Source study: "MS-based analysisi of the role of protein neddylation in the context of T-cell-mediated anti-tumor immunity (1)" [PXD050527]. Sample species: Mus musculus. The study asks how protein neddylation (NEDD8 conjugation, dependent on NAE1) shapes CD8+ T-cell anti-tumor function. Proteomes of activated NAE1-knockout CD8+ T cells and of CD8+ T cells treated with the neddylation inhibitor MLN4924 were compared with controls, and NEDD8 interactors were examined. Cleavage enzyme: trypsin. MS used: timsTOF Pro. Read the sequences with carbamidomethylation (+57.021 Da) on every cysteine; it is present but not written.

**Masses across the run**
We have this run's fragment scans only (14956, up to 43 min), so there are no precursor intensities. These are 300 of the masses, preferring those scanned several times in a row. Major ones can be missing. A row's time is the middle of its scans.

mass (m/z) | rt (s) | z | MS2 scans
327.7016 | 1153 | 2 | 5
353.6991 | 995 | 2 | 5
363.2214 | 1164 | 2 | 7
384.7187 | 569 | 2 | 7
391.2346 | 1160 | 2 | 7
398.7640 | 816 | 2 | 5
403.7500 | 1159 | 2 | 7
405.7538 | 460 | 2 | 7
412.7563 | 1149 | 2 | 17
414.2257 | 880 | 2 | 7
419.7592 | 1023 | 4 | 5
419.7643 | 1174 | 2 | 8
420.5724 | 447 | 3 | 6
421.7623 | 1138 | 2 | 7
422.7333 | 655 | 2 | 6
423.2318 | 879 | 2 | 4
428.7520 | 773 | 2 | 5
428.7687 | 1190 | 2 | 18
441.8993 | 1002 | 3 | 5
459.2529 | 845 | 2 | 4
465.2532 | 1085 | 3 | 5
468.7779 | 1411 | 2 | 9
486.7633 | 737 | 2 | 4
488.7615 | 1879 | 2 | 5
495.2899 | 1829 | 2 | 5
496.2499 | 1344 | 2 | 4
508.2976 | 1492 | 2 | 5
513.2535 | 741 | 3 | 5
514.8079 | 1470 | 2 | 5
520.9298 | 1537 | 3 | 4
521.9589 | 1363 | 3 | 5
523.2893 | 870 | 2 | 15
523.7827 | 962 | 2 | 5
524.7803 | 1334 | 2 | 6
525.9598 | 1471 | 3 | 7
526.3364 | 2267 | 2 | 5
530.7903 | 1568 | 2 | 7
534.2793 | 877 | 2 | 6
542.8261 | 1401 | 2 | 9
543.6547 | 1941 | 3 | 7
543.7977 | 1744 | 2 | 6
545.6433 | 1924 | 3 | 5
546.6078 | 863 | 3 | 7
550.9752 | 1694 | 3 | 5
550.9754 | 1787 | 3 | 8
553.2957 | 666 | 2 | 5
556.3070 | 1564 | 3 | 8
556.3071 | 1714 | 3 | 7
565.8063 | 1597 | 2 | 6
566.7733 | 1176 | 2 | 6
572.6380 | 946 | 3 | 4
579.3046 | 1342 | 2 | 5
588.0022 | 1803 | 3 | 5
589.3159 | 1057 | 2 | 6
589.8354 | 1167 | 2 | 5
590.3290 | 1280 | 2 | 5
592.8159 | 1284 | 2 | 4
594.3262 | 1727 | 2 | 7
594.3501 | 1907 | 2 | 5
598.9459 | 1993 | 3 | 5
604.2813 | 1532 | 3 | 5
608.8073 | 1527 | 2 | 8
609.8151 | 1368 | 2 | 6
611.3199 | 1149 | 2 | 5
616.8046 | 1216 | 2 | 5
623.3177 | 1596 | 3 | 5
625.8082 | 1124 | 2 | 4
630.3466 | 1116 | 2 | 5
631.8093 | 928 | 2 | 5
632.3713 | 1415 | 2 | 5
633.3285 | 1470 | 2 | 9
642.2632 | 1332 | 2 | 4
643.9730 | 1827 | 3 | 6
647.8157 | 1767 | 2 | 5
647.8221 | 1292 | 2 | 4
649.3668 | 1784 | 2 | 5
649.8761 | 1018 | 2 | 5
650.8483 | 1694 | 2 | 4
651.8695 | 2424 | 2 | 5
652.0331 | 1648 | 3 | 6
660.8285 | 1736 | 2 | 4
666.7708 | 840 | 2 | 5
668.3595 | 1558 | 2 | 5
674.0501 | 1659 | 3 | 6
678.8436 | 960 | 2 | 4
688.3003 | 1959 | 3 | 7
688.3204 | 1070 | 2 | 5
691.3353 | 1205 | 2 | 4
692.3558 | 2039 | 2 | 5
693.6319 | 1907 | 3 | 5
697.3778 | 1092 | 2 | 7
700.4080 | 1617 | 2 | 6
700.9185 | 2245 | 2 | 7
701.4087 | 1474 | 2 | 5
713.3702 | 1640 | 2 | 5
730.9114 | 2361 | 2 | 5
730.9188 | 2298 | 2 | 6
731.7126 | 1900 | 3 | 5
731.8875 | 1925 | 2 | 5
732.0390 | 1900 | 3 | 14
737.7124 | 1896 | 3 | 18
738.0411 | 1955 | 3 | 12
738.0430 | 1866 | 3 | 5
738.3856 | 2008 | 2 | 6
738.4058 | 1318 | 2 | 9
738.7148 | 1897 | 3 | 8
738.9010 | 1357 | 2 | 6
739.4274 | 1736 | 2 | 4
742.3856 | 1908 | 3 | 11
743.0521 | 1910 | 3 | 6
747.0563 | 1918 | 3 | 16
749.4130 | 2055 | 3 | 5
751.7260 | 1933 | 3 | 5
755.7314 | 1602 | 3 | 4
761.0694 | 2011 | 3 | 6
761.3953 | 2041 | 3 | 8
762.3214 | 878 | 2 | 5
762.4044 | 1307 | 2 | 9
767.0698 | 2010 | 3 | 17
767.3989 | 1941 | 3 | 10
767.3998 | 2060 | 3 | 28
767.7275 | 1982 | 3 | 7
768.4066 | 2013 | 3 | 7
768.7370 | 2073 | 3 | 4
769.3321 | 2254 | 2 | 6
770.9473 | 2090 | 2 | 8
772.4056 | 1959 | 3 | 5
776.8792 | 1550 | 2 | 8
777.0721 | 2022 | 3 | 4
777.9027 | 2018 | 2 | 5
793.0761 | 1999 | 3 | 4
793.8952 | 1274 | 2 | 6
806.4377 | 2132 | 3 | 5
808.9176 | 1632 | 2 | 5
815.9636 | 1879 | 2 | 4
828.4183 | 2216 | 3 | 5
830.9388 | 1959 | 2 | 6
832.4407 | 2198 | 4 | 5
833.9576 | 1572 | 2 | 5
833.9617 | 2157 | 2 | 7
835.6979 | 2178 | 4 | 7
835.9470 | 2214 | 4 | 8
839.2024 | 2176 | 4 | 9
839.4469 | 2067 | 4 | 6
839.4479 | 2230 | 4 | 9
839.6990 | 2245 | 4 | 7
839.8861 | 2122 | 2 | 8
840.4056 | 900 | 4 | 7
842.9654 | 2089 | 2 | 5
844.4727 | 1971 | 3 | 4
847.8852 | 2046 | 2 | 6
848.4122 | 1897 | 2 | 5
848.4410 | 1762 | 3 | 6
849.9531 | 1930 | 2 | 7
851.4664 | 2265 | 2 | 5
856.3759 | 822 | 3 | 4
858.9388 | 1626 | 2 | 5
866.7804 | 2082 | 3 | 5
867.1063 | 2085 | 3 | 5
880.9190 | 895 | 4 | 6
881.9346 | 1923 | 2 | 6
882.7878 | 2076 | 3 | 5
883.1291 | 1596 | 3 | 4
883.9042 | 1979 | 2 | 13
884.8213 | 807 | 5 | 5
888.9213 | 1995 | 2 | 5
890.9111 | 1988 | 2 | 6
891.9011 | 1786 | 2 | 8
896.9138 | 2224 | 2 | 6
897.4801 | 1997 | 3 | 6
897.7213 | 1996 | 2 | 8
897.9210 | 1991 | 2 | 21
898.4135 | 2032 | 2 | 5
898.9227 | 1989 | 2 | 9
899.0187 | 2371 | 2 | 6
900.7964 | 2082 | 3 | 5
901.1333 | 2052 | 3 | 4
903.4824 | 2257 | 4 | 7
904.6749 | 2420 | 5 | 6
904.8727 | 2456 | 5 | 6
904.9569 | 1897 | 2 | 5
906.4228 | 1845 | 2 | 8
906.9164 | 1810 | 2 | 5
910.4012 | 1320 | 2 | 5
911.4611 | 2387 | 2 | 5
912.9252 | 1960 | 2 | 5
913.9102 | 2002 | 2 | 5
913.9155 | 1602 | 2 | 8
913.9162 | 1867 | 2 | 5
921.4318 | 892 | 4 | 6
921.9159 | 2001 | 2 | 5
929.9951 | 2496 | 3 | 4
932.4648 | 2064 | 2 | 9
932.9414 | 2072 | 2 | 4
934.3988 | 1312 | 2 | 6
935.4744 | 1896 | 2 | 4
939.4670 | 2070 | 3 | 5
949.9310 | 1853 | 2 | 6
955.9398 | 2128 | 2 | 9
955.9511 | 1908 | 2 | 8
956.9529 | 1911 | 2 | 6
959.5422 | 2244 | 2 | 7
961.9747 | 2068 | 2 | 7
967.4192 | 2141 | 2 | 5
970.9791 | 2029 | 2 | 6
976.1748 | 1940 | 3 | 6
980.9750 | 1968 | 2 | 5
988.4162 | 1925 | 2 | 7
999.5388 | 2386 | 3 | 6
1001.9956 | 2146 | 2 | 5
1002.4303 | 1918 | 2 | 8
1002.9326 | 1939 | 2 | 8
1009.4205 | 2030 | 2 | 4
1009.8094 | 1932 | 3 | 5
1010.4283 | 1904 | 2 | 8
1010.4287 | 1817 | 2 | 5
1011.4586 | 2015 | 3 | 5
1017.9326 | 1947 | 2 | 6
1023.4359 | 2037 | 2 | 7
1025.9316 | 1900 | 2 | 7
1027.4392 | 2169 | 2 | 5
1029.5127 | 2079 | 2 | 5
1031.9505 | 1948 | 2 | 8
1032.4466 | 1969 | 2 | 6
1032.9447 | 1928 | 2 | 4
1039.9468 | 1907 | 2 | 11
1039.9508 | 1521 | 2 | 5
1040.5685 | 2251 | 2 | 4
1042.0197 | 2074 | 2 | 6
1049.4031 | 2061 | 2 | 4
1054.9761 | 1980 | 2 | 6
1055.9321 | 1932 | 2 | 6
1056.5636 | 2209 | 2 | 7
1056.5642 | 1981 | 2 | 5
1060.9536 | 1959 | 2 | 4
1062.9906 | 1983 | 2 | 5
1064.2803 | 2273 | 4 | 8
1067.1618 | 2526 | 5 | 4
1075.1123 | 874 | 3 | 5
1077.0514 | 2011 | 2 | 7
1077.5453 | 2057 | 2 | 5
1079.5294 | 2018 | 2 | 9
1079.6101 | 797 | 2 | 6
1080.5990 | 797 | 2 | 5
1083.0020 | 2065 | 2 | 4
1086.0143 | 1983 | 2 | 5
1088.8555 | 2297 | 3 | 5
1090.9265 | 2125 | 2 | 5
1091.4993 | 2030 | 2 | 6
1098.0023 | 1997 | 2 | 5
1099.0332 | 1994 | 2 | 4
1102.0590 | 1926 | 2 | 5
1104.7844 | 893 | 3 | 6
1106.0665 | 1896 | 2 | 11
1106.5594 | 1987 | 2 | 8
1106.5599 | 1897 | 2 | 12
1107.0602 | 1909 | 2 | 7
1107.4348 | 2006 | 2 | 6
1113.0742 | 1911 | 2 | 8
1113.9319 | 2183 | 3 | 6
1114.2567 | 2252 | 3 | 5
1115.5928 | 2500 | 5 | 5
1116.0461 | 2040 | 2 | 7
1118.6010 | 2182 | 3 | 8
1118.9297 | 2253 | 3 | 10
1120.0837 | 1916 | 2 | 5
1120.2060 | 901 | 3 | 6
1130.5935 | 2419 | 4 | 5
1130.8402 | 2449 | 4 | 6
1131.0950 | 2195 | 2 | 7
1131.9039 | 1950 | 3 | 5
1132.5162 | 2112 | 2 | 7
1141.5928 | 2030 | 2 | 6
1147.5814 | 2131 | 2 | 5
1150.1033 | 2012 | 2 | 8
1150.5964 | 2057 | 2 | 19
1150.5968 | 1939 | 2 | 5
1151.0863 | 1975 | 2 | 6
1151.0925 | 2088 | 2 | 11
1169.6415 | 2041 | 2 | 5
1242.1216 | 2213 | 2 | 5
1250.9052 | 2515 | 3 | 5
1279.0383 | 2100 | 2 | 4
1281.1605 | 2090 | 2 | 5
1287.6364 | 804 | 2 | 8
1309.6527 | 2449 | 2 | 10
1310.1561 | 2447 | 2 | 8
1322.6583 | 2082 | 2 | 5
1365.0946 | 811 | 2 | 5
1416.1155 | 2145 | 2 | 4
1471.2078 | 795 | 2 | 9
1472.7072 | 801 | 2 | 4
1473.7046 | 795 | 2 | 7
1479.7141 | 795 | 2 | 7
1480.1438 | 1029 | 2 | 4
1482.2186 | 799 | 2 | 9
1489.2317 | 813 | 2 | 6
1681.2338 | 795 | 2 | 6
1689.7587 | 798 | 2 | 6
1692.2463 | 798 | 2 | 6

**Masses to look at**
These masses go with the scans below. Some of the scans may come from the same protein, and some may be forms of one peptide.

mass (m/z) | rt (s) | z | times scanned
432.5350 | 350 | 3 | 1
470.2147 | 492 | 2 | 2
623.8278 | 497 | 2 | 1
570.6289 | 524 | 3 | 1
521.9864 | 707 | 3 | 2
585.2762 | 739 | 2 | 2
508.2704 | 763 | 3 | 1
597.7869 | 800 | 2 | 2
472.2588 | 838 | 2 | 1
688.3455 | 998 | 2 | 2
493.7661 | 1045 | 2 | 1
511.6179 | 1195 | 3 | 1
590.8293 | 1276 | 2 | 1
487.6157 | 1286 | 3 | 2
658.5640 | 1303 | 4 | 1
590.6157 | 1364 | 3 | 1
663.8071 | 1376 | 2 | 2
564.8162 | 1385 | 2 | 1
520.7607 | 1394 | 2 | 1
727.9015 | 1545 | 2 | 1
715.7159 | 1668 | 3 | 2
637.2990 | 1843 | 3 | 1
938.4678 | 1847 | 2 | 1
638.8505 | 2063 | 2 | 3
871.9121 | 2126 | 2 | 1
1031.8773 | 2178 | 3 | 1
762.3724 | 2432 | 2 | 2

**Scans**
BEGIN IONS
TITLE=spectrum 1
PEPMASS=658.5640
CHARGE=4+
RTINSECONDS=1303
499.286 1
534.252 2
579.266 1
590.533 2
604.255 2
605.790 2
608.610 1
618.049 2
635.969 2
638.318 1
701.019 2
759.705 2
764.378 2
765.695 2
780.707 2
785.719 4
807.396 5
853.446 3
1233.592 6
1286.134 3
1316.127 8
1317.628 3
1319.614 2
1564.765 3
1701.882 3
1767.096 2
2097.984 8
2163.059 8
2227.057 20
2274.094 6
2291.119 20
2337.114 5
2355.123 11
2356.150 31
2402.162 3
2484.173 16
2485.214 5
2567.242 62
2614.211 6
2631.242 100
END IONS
Potential peptides:
- FEKEQRPM[Oxidation]EELSEEDRFM[Oxidation]LR (60%)
Source protein: Formin-like protein 1 (Fmnl1, Q9JL26), if the peptide is right
Marked peaks: 853.446 y6, 2097.984 y16, 2227.057 y17, 2355.123 y18, 785.719 y18+++, 2484.173 y19, 534.252 b4, 2291.119 y18-CH4SO, 2337.114 y18-H2O, 1233.592 y19-H2O++, 1316.127 prec++, 2631.242 prec

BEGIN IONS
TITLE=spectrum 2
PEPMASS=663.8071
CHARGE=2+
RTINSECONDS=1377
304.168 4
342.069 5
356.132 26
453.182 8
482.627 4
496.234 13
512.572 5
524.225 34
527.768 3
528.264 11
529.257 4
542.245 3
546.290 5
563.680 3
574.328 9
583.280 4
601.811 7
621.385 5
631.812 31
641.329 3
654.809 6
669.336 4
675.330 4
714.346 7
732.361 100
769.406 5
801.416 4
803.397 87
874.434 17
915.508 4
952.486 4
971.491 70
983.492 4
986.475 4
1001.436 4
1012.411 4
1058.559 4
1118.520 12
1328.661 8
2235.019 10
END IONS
Potential peptides:
- [Gln->pyro-Glu]-QPM[Oxidation]PAAGELEER (99%)
Source protein: Formin-like protein 1 (Fmnl1, Q9JL26)
Marked peaks: 304.168 y2, 546.290 y4, 675.330 y5, 732.361 y6, 803.397 y7, 874.434 y8, 971.491 y9, 1118.520 y10, 356.132 b3, 453.182 b4, 524.225 b5, 529.257 y4-NH3, 714.346 y6-H2O, 631.812 prec-CH4SO++, 654.809 prec-H2O++

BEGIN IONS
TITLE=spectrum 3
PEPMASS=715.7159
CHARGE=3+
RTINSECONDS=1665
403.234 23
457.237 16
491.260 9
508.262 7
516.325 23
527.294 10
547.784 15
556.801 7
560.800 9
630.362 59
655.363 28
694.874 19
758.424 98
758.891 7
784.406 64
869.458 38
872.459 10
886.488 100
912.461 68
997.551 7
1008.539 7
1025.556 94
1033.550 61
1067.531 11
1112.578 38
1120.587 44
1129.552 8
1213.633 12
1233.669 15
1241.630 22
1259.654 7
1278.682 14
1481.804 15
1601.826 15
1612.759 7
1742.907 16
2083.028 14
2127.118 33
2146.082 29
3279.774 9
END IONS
Potential peptides:
- IREQQEQLSFQQNLIDR (99%)
Source protein: TRAF family member-associated NF-kappa-B activator (Tank, P70347)
Marked peaks: 403.234 y3, 516.325 y4, 630.362 y5, 758.424 y6, 886.488 y7, 1033.550 y8, 1120.587 y9, 560.800 y9++, 1233.669 y10, 527.294 b4, 655.363 b5, 784.406 b6, 912.461 b7, 1025.556 b8, 1112.578 b9, 556.801 b9++, 1259.654 b10, 1742.907 b14, 869.458 y7-NH3, 1601.826 y13-NH3, 1008.539 b8-NH3, 547.784 b9-H2O++, 1241.630 b10-H2O, 1612.759 b13-NH3, 997.551 a8

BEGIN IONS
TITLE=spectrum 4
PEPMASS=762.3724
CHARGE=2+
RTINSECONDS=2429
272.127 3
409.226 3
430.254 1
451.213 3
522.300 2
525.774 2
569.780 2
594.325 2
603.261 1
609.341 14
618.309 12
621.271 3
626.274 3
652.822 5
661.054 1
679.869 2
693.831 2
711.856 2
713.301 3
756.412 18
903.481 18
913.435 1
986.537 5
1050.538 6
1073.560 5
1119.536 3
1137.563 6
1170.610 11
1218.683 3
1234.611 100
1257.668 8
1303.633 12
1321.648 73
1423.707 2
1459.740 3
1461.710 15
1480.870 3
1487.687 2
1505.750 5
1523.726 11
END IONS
Potential peptides:
- TTSPSM[Oxidation]FFSLFSR (99%)
Source protein: Formin-like protein 1 (Fmnl1, Q9JL26)
Marked peaks: 409.226 y3, 522.300 y4, 609.341 y5, 756.412 y6, 903.481 y7, 1050.538 y8, 1137.563 y9, 1234.611 y10, 1321.648 y11, 711.856 y12++, 621.271 b6, 1073.560 y9-CH4SO, 1119.536 y9-H2O, 1170.610 y10-CH4SO, 1303.633 y11-H2O, 652.822 y11-NH3++, 272.127 b3-H2O, 603.261 b6-H2O, 626.274 int PSM[Oxidation]FF, 713.301 int PSM[Oxidation]FFS

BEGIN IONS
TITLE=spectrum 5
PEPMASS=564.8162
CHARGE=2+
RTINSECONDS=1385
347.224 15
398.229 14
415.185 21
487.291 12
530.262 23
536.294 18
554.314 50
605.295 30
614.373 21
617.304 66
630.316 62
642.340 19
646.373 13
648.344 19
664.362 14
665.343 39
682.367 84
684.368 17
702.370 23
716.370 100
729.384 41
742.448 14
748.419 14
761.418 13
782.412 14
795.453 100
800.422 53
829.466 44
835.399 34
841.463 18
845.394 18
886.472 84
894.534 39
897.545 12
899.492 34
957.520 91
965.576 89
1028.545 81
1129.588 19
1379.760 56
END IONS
Potential peptides: no peptide assigned

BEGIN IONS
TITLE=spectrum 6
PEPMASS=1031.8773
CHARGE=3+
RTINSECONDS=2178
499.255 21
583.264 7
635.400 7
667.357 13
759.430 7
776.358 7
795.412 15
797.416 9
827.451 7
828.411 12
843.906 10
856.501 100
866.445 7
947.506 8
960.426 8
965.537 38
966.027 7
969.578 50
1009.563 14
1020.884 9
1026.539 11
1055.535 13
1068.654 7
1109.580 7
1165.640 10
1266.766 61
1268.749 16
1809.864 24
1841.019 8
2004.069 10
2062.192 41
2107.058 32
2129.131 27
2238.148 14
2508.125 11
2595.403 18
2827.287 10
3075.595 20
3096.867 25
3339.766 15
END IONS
Potential peptides:
- EQGALPAQAVSLSGSQESSPTVLPTQELLR (90%)
Source protein: mRNA-decapping enzyme 1B (Dcp1b, Q3U564)
Marked peaks: 759.430 y6, 856.501 y7, 969.578 y8, 1068.654 y9, 1266.766 y11, 2129.131 y20, 2595.403 y25, 499.255 b5, 667.357 b7, 795.412 b8, 866.445 b9, 1165.640 b12, 2238.148 b23, 947.506 b10-H2O, 1809.864 b19-H2O, 2107.058 b22-H2O

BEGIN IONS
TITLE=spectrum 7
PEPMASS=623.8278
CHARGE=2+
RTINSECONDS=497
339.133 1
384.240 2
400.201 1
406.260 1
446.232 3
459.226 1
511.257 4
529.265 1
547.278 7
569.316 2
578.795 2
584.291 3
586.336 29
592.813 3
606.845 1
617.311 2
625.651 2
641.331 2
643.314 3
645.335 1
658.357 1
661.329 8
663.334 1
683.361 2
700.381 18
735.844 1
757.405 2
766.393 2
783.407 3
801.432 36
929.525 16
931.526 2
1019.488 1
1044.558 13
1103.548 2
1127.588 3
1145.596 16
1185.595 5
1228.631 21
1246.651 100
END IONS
Potential peptides:
- TTDKTNPSNLR (99%)
Source protein: TRAF family member-associated NF-kappa-B activator (Tank, P70347)
Marked peaks: 586.336 y5, 700.381 y6, 801.432 y7, 929.525 y8, 1044.558 y9, 1145.596 y10, 446.232 b4, 547.278 b5, 661.329 b6, 384.240 y3-H2O, 569.316 y5-NH3, 683.361 y6-NH3, 1127.588 y10-H2O, 529.265 b5-H2O, 643.314 b6-H2O, 1246.651 prec, 459.226 int DKTN

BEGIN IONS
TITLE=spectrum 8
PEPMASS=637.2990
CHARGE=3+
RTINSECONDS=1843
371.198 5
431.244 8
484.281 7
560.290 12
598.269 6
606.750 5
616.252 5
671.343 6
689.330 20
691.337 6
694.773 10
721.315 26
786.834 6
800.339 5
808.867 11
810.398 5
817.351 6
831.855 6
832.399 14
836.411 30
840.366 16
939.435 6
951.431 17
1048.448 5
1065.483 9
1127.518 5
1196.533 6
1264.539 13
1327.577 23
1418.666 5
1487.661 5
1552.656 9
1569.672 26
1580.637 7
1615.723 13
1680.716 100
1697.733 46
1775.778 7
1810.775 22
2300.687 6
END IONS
Potential peptides:
- VLQELDM[Oxidation]NDFEEHFK (99%)
Source protein: Formin-like protein 1 (Fmnl1, Q9JL26)
Marked peaks: 431.244 y3, 560.290 y4, 689.330 y5, 836.411 y6, 951.431 y7, 1065.483 y8, 1569.672 y12, 1697.733 y13, 808.867 b13++, 1048.448 y8-NH3, 1552.656 y12-NH3, 1680.716 y13-NH3, 840.366 y13-H2O++, 800.339 b13-NH3++, 371.198 int LQE, 484.281 int LQEL

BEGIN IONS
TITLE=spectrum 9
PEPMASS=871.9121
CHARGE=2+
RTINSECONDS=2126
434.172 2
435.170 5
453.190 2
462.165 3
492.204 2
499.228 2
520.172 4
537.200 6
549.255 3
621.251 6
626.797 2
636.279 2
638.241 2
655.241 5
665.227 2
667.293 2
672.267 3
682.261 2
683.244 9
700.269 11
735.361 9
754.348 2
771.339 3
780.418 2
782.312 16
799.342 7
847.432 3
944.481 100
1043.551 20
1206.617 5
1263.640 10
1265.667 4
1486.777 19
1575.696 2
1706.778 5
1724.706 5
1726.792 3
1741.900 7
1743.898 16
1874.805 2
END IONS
Potential peptides:
- DNSYGYVPLLEDSDR (90%)
Source protein: TRAF family member-associated NF-kappa-B activator (Tank, P70347)
Marked peaks: 492.204 y4, 621.251 y5, 847.432 y7, 944.481 y8, 1043.551 y9, 1206.617 y10, 1263.640 y11, 537.200 b5, 700.269 b6, 799.342 b7, 462.165 b4-H2O, 520.172 b5-NH3, 682.261 b6-H2O, 683.244 b6-NH3, 782.312 b7-NH3, 672.267 a6, 771.339 a7

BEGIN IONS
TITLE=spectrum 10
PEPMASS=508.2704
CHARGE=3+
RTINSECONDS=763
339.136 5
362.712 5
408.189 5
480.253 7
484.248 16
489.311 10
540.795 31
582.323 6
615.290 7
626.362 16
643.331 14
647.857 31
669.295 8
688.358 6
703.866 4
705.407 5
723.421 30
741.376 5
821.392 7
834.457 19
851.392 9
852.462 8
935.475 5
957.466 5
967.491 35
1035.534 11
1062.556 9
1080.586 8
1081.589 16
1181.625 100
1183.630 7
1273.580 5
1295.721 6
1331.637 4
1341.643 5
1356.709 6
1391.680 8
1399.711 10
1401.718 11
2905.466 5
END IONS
Potential peptides:
- NNLTLDEPHDKVK (99%)
Source protein: TRAF family member-associated NF-kappa-B activator (Tank, P70347)
Marked peaks: 489.311 y4, 626.362 y5, 723.421 y6, 852.462 y7, 967.491 y8, 484.248 y8++, 1080.586 y9, 540.795 y9++, 1181.625 y10, 647.857 y11++, 705.407 y6-H2O, 834.457 y7-H2O, 1062.556 y9-H2O

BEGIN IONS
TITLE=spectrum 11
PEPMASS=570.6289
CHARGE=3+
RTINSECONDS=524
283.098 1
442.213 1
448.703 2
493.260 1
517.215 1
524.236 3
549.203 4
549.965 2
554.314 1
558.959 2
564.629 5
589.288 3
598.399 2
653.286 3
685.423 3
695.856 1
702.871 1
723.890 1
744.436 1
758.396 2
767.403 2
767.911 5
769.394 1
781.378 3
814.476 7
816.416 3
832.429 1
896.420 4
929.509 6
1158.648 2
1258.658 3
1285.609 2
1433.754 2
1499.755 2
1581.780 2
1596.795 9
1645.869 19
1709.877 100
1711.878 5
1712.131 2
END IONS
Potential peptides:
- LGGK[Trimethyl]LSSEDKETM[Oxidation]EK (80%)
Source protein: Endoplasmic reticulum chaperone BiP (Hspa5, P20029), if the peptide is right
Marked peaks: 524.236 y4, 653.286 y5, 781.378 y6, 896.420 y7, 448.703 y7++, 1596.795 y14, 598.399 b6, 685.423 b7, 814.476 b8, 929.509 b9, 589.288 y5-CH4SO, 564.629 prec-H2O+++, 1709.877 prec

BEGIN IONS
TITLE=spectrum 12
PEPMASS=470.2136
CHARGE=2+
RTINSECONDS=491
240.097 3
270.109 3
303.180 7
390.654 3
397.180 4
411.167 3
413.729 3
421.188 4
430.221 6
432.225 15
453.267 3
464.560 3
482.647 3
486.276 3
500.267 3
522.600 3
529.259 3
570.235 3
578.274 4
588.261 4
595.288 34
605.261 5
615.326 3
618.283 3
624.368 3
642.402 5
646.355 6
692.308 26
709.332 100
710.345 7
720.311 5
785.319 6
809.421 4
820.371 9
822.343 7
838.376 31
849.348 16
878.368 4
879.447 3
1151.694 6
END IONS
Potential peptides:
- TENYEQR (99%)
Source protein: TRAF family member-associated NF-kappa-B activator (Tank, P70347)
Marked peaks: 303.180 y2, 432.225 y3, 595.288 y4, 709.332 y5, 838.376 y6, 692.308 y5-NH3, 820.371 y6-H2O

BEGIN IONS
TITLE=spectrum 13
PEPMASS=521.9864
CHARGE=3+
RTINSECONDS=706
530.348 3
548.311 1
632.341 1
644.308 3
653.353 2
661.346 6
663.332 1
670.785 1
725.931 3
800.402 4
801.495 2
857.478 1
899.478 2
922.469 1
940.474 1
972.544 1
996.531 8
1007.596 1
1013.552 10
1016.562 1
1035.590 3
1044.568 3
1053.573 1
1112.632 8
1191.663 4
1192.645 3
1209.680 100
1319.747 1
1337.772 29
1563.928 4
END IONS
Potential peptides:
- LIKPVPVRPSSSQR (90%)
Source protein: mRNA-decapping enzyme 1B (Dcp1b, Q3U564)
Marked peaks: 1013.552 y9, 1112.632 y10, 1209.680 y11, 1337.772 y12, 725.931 y13++, 644.308 y6-NH3, 800.402 y7-NH3, 899.478 y8-NH3, 996.531 y9-NH3, 1191.663 y11-H2O, 1192.645 y11-NH3, 1319.747 y12-H2O

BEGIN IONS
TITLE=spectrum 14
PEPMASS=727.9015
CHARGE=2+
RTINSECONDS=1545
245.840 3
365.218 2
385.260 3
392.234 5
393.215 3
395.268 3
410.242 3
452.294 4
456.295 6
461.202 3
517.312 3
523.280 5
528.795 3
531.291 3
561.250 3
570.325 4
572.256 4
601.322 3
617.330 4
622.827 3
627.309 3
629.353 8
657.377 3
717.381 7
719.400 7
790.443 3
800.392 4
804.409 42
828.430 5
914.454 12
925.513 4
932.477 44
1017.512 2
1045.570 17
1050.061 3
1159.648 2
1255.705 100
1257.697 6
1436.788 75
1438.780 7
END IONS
Potential peptides:
- QAPLLQSTCAPLR (99%)
Source protein: mRNA-decapping enzyme 1B (Dcp1b, Q3U564)
Marked peaks: 385.260 y3, 456.295 y4, 717.381 y6, 804.409 y7, 932.477 y8, 1045.570 y9, 523.280 y9++, 1255.705 y11, 410.242 b4, 914.454 y8-H2O, 392.234 b4-H2O, 393.215 b4-NH3, 719.400 prec-NH3++, 395.268 int APLL, 452.294 int PLLQ

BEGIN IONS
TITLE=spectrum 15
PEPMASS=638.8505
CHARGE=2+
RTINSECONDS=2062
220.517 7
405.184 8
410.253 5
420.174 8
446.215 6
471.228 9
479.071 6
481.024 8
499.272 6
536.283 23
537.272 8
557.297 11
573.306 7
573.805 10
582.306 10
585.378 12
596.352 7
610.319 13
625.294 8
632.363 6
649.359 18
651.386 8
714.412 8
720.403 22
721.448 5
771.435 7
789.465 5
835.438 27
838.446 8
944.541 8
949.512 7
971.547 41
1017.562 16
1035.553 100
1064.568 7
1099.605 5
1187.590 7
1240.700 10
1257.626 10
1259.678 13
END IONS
Potential peptides:
- LQSLDALLEM[Oxidation]K (99%)
Source protein: Formin-like protein 1 (Fmnl1, Q9JL26)
Marked peaks: 536.283 y4, 649.359 y5, 720.403 y6, 835.438 y7, 1035.553 y9, 582.306 y10++, 557.297 b5, 405.184 y3-H2O, 771.435 y7-CH4SO, 971.547 y9-CH4SO, 1099.605 y10-CH4SO, 573.306 y10-H2O++, 573.805 y10-NH3++, 610.319 b6-H2O

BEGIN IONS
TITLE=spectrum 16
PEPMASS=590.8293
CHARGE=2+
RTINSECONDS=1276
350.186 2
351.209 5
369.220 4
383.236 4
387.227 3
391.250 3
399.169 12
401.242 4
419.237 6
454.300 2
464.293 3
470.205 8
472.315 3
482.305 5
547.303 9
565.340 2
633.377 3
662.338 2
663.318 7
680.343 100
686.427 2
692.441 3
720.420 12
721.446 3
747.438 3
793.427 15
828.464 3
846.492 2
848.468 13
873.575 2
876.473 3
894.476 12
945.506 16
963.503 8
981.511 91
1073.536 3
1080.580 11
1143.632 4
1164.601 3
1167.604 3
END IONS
Potential peptides: no peptide assigned

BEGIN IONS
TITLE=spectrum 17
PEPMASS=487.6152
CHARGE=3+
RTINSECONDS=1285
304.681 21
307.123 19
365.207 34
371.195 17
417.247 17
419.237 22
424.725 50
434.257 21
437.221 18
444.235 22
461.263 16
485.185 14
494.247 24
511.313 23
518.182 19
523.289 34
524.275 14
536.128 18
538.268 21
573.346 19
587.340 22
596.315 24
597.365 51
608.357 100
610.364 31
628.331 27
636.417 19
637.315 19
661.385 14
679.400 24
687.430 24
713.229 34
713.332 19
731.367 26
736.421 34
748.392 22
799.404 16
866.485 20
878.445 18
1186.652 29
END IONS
Potential peptides:
- LLEQLQGAPGAVHK (90%)
Source protein: mRNA-decapping enzyme 1B (Dcp1b, Q3U564)
Marked peaks: 511.313 y5, 608.357 y6, 304.681 y6++, 679.400 y7, 736.421 y8, 597.365 b5, 371.195 int LEQ

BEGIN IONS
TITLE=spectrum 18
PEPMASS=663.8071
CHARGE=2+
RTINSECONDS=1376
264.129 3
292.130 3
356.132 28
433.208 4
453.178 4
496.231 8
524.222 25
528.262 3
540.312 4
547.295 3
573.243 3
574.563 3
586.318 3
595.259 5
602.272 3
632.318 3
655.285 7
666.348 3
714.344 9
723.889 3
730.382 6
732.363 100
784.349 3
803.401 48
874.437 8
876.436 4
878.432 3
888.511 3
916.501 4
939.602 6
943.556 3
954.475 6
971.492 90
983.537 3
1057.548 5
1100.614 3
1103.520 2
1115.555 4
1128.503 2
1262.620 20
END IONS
Same precursor as scan 2 and at about the same time. Recurring here: that scan's b3, b4, b5, y6, y7, y8 and y9.
Potential peptides:
- [Gln->pyro-Glu]-QPM[Oxidation]PAAGELEER (90%)
Source protein: Formin-like protein 1 (Fmnl1, Q9JL26)
Marked peaks: 433.208 y3, 732.363 y6, 803.401 y7, 874.437 y8, 971.492 y9, 356.132 b3, 453.178 b4, 524.222 b5, 595.259 b6, 714.344 y6-H2O, 954.475 y9-NH3, 292.130 b3-CH4SO, 496.231 a5

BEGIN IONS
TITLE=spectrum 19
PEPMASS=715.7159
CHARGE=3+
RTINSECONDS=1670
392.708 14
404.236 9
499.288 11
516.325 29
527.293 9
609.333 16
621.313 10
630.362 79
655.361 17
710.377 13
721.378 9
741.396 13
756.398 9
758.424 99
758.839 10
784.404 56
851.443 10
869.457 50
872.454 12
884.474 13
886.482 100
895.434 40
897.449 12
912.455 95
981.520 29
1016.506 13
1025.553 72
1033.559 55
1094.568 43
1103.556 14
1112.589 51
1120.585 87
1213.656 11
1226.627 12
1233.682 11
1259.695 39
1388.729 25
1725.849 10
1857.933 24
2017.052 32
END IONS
Same precursor as scan 3 and at about the same time. Shared peaks include scan 3's b9, y4, y5, y6, y7, y8, y9 and y10.
Potential peptides:
- IREQQEQLSFQQNLIDR (99%)
Source protein: TRAF family member-associated NF-kappa-B activator (Tank, P70347)
Marked peaks: 516.325 y4, 630.362 y5, 758.424 y6, 886.482 y7, 1033.559 y8, 1120.585 y9, 1233.682 y10, 1016.506 y16++, 527.293 b4, 655.361 b5, 784.404 b6, 392.708 b6++, 912.455 b7, 1025.553 b8, 1112.589 b9, 499.288 y4-NH3, 741.396 y6-NH3, 869.457 y7-NH3, 1103.556 y9-NH3, 1857.933 y15-H2O, 895.434 b7-NH3, 1094.568 b9-H2O, 621.313 b10-H2O++, 1725.849 b14-NH3, 884.474 a7

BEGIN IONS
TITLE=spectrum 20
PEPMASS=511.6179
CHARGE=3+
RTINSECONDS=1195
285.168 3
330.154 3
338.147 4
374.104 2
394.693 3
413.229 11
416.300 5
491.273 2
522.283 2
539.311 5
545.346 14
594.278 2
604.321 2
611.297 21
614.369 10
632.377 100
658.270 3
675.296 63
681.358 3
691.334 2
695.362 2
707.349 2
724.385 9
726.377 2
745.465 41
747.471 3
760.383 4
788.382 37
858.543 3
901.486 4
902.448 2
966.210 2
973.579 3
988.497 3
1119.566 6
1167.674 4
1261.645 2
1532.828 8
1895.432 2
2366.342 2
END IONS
Potential peptides:
- RQQM[Oxidation]DLISELKR (99%)
Source protein: Formin-like protein 1 (Fmnl1, Q9JL26)
Marked peaks: 416.300 y3, 545.346 y4, 632.377 y5, 745.465 y6, 858.543 y7, 973.579 y8, 285.168 b2, 413.229 b3, 675.296 b5, 338.147 b5++, 788.382 b6, 394.693 b6++, 988.497 b8, 614.369 y5-H2O, 611.297 b5-CH4SO, 658.270 b5-NH3, 724.385 b6-CH4SO, 760.383 a6, 1532.828 prec

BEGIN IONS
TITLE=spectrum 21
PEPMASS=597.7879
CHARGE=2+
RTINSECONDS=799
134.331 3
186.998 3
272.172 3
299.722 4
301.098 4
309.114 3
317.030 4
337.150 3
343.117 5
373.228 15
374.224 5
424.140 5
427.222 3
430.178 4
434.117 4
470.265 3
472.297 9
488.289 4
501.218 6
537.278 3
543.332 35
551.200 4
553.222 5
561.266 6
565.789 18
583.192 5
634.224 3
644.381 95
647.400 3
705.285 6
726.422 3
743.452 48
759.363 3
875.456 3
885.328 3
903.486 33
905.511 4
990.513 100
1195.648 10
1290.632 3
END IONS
Potential peptides:
- GM[Oxidation]SCVTAVTPR (99%)
Source protein: TRAF family member-associated NF-kappa-B activator (Tank, P70347)
Marked peaks: 272.172 y2, 373.228 y3, 472.297 y4, 543.332 y5, 644.381 y6, 743.452 y7, 903.486 y8, 990.513 y9, 551.200 b5, 726.422 y7-NH3, 434.117 b4-H2O, 705.285 b7-H2O, 565.789 prec-CH4SO++

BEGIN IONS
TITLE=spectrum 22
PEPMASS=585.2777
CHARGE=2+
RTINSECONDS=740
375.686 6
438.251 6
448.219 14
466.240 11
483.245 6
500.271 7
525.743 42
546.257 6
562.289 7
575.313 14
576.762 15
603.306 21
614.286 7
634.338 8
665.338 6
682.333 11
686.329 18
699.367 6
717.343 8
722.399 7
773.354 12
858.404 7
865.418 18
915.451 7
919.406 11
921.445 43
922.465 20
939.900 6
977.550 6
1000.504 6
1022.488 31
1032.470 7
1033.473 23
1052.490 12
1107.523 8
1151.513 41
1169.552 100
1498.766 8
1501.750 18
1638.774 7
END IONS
Potential peptides:
- HLNTHFNGET (99%)
Source protein: TRAF family member-associated NF-kappa-B activator (Tank, P70347)
Marked peaks: 919.406 y8, 1032.470 y9, 466.240 b4, 603.306 b5, 375.686 b6++, 921.445 b8, 525.743 b9++, 438.251 a4, 576.762 prec-NH3++

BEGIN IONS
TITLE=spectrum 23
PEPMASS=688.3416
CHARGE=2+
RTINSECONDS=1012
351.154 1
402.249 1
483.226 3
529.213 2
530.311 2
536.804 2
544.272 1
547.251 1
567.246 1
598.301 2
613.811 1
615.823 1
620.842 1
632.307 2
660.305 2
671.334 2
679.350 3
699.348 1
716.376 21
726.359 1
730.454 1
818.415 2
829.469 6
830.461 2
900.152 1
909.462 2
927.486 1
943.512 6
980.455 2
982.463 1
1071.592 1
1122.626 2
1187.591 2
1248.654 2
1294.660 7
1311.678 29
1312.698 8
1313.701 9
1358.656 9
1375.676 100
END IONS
Potential peptides:
- [Acetyl]-M[Oxidation]DKNIGEQLNR (99%)
Source protein: TRAF family member-associated NF-kappa-B activator (Tank, P70347)
Marked peaks: 402.249 y3, 530.311 y4, 716.376 y6, 829.469 y7, 943.512 y8, 1071.592 y9, 660.305 b5, 544.272 b9++, 699.348 y6-NH3, 483.226 b4-CH4SO, 529.213 b4-H2O, 679.350 prec-H2O++, 1375.676 prec

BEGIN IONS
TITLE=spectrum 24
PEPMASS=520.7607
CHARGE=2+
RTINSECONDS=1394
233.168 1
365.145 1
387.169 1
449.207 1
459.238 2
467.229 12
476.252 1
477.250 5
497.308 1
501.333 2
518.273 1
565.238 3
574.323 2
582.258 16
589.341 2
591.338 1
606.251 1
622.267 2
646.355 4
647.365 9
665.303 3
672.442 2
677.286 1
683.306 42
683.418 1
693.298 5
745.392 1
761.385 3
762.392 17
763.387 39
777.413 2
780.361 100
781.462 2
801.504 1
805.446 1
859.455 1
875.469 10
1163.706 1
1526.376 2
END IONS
Potential peptides:
- FLPTDYER (95%)
Source protein: Formin-like protein 1 (Fmnl1, Q9JL26)
Marked peaks: 467.229 y3, 582.258 y4, 683.306 y5, 780.361 y6, 449.207 y3-H2O, 233.168 a2

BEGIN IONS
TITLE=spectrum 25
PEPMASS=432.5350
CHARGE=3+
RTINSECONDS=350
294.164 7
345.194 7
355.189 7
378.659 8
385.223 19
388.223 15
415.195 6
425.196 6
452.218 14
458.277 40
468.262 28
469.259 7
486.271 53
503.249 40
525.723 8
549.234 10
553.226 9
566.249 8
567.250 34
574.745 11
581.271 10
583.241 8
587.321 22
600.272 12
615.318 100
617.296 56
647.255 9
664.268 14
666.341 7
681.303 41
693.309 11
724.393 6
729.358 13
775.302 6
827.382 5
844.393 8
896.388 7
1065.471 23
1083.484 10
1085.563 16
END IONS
Potential peptides:
- LRDTENDSM[Oxidation]AK (90%)
Source protein: Formin-like protein 1 (Fmnl1, Q9JL26)
Marked peaks: 452.218 y4, 567.250 y5, 681.303 y6, 385.223 b3, 486.271 b4, 615.318 b5, 729.358 b6, 844.393 b7, 388.223 y4-CH4SO, 503.249 y5-CH4SO, 549.234 y5-H2O, 617.296 y6-CH4SO, 664.268 y6-NH3, 583.241 y10-NH3++, 468.262 b4-H2O, 566.249 b10-H2O++, 458.277 a4, 587.321 a5

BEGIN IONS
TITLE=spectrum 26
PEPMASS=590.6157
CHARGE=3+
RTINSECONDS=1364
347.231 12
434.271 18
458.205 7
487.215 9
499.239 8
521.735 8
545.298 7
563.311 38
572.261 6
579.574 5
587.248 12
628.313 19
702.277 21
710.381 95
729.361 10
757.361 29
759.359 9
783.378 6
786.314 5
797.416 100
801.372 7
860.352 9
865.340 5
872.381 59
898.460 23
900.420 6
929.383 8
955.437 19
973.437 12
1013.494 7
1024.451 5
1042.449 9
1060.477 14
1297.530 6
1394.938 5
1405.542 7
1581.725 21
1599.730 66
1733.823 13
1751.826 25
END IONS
Potential peptides:
- GLGRDEEDTSFESLSK (99%)
Source protein: TRAF family member-associated NF-kappa-B activator (Tank, P70347)
Marked peaks: 347.231 y3, 434.271 y4, 563.311 y5, 710.381 y6, 797.416 y7, 898.460 y8, 1013.494 y9, 1599.730 y14, 628.313 b6, 757.361 b7, 872.381 b8, 973.437 b9, 487.215 b9++, 1060.477 b10, 545.298 y5-H2O, 1581.725 y14-H2O, 955.437 b9-H2O, 1042.449 b10-H2O, 521.735 b10-H2O++, 729.361 a7, 458.205 int GRDE

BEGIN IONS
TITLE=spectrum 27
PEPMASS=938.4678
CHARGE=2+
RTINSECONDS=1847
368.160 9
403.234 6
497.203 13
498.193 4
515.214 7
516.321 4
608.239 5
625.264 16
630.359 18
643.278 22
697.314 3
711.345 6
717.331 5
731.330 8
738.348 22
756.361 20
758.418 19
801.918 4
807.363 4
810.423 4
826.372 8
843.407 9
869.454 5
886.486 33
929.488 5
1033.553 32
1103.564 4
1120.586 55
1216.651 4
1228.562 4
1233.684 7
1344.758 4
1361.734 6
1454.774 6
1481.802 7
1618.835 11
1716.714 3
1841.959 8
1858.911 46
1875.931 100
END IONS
Compared with scan 3, the neutral mass is about 269.20 Da lighter. Recurring here: scan 3's y3, y4, y5, y6, y7, y8, y9 and y10. Shifted by that mass: that scan's b6 to 515.214 (b4 here), b8 to 756.361 (b6 here).
Potential peptides:
- EQQEQLSFQQNLIDR (99%)
Source protein: TRAF family member-associated NF-kappa-B activator (Tank, P70347)
Marked peaks: 403.234 y3, 516.321 y4, 630.359 y5, 758.418 y6, 886.486 y7, 1033.553 y8, 1120.586 y9, 1233.684 y10, 1361.734 y11, 1618.835 y13, 515.214 b4, 643.278 b5, 756.361 b6, 869.454 y7-NH3, 1103.564 y9-NH3, 1216.651 y10-NH3, 368.160 b3-H2O, 497.203 b4-H2O, 498.193 b4-NH3, 625.264 b5-H2O, 738.348 b6-H2O, 826.372 b7-NH3, 1228.562 b10-H2O, 1875.931 prec

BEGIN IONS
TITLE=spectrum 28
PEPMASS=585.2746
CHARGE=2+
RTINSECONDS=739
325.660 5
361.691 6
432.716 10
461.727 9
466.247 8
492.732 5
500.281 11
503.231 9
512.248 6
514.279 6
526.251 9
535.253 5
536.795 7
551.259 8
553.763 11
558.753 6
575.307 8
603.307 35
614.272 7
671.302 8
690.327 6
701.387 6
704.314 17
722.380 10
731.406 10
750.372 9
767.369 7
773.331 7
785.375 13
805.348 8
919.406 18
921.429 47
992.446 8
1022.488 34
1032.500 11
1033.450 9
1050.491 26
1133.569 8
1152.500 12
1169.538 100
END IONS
The same precursor as scan 22 and at about the same time. Shared peaks include that scan's b4, b5, b8 and y8.
Potential peptides:
- HLNTHFNGET (99%)
Source protein: TRAF family member-associated NF-kappa-B activator (Tank, P70347)
Marked peaks: 704.314 y6, 805.348 y7, 919.406 y8, 1032.500 y9, 466.247 b4, 603.307 b5, 750.372 b6, 432.716 b7++, 921.429 b8, 1050.491 b9, 1033.450 b9-NH3, 722.380 a6, 1022.488 a9

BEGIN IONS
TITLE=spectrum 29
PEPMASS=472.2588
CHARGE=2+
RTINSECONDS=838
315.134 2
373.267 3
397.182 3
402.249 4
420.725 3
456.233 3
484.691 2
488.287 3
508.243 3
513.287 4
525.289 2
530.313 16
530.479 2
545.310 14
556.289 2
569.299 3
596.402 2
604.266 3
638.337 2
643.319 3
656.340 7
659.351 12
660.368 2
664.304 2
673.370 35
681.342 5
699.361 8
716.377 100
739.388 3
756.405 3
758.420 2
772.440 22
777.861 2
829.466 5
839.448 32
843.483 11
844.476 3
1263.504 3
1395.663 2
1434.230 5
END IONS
Against scan 23, this peptide measures about 432.17 Da lighter. Recurring here: scan 23's y3, y4, y6 and y7.
Potential peptides:
- NIGEQLNR (99%)
Source protein: TRAF family member-associated NF-kappa-B activator (Tank, P70347)
Marked peaks: 402.249 y3, 530.313 y4, 659.351 y5, 716.377 y6, 829.466 y7, 513.287 y4-NH3, 699.361 y6-NH3, 397.182 b4-NH3, 315.134 int GEQ
Further peaks fit a co-eluting peptide: VAVQGDVVR (2+, m/z 471.78): 488.287 y4, 545.310 y5, 673.370 y6, 772.440 y7, 843.483 y8

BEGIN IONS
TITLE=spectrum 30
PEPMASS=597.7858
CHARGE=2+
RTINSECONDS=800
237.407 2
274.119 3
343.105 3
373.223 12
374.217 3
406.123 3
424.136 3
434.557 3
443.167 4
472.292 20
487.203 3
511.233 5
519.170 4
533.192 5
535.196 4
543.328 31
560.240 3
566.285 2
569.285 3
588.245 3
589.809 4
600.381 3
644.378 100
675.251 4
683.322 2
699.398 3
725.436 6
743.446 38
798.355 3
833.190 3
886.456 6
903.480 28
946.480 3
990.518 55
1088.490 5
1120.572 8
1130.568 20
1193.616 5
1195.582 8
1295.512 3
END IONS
Same precursor as scan 21 and at about the same time. Shared peaks include scan 21's y3, y4, y5, y6, y7, y8 and y9.
Potential peptides:
- GM[Oxidation]SCVTAVTPR (99%)
Source protein: TRAF family member-associated NF-kappa-B activator (Tank, P70347)
Marked peaks: 373.223 y3, 472.292 y4, 543.328 y5, 644.378 y6, 743.446 y7, 903.480 y8, 990.518 y9, 725.436 y7-H2O, 886.456 y8-NH3, 487.203 b5-CH4SO, 533.192 b5-H2O

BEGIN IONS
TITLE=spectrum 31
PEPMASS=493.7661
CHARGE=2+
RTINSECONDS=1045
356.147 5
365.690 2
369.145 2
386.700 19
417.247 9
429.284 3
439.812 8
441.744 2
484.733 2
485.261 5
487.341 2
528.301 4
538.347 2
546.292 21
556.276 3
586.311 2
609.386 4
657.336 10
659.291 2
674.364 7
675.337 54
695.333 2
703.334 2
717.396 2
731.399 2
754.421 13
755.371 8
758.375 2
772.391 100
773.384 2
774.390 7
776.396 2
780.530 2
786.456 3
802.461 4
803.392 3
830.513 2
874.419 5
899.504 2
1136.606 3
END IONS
Potential peptides:
- LTPEEIER (80%)
Source protein: Endoplasmic reticulum chaperone BiP (Hspa5, P20029), if the peptide is right
Marked peaks: 417.247 y3, 546.292 y4, 675.337 y5, 772.391 y6, 386.700 y6++, 657.336 y5-H2O, 755.371 y6-NH3, 356.147 int PEE

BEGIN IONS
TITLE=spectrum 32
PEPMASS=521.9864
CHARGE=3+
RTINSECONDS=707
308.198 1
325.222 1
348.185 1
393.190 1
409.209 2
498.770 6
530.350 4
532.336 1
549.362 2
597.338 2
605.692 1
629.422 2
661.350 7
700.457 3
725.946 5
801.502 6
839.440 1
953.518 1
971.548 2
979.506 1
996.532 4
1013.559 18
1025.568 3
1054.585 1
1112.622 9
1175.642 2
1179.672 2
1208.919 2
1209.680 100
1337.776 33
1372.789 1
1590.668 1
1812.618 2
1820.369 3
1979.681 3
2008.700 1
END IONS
The same precursor as scan 13 and at about the same time. The peaks in common include that scan's y9, y10, y11 and y12.
Potential peptides:
- LIKPVPVRPSSSQR (90%)
Source protein: mRNA-decapping enzyme 1B (Dcp1b, Q3U564)
Marked peaks: 1013.559 y9, 1112.622 y10, 1209.680 y11, 1337.776 y12, 996.532 y9-NH3, 498.770 y9-NH3++, 1372.789 b13-NH3, 325.222 int KPV

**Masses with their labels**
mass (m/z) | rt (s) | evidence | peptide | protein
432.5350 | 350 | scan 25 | LRDTENDSM[Oxidation]AK | Fmnl1
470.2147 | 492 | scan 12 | TENYEQR | Tank
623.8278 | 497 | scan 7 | TTDKTNPSNLR | Tank
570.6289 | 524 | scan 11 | LGGK[Trimethyl]LSSEDKETM[Oxidation]EK (uncertain) | Hspa5, if the peptide is right
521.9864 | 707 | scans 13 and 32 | LIKPVPVRPSSSQR | Dcp1b
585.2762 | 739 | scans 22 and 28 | HLNTHFNGET | Tank
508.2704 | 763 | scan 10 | NNLTLDEPHDKVK | Tank
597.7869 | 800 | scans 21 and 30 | GM[Oxidation]SCVTAVTPR | Tank
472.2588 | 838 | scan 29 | NIGEQLNR | Tank
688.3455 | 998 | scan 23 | [Acetyl]-M[Oxidation]DKNIGEQLNR | Tank
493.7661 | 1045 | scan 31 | LTPEEIER (uncertain) | Hspa5, if the peptide is right
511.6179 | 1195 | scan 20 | RQQM[Oxidation]DLISELKR | Fmnl1
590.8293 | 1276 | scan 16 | unknown | -
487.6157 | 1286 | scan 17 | LLEQLQGAPGAVHK | Dcp1b
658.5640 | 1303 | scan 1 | FEKEQRPM[Oxidation]EELSEEDRFM[Oxidation]LR (uncertain) | Fmnl1, if the peptide is right
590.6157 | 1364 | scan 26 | GLGRDEEDTSFESLSK | Tank
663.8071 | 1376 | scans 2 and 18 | [Gln->pyro-Glu]-QPM[Oxidation]PAAGELEER | Fmnl1
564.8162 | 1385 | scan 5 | unknown | -
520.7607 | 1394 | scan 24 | FLPTDYER | Fmnl1
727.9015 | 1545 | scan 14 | QAPLLQSTCAPLR | Dcp1b
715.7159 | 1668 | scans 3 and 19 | IREQQEQLSFQQNLIDR | Tank
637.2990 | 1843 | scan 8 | VLQELDM[Oxidation]NDFEEHFK | Fmnl1
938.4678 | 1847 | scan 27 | EQQEQLSFQQNLIDR | Tank
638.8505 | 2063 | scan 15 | LQSLDALLEM[Oxidation]K | Fmnl1
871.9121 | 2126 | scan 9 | DNSYGYVPLLEDSDR | Tank
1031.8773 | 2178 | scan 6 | EQGALPAQAVSLSGSQESSPTVLPTQELLR | Dcp1b
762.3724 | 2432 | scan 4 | TTSPSM[Oxidation]FFSLFSR | Fmnl1

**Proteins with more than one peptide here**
- Scans 2, 4, 8, 15, 18, 20, 24 and 25: 7 peptides of Formin-like protein 1 (Fmnl1, Q9JL26). These scans cover residues 27-38, 414-424, 663-677, 750-757, 856-866, 975-987 and 1027-1038 of its 1094 residues. Scan 1 may belong here too.
- Scans 3, 7, 9, 10, 12, 19, 21, 22, 23, 26, 27, 28, 29 and 30: 11 peptides of TRAF family member-associated NF-kappa-B activator (Tank, P70347). These scans cover residues 35-45, 69-92, 105-119, 122-134, 238-264, 338-348 and 439-448 of its 448 residues.
- Scans 6, 13, 14, 17 and 32: 4 peptides of mRNA-decapping enzyme 1B (Dcp1b, Q3U564). These scans cover residues 194-207, 354-367, 413-442 and 489-501 of its 578 residues.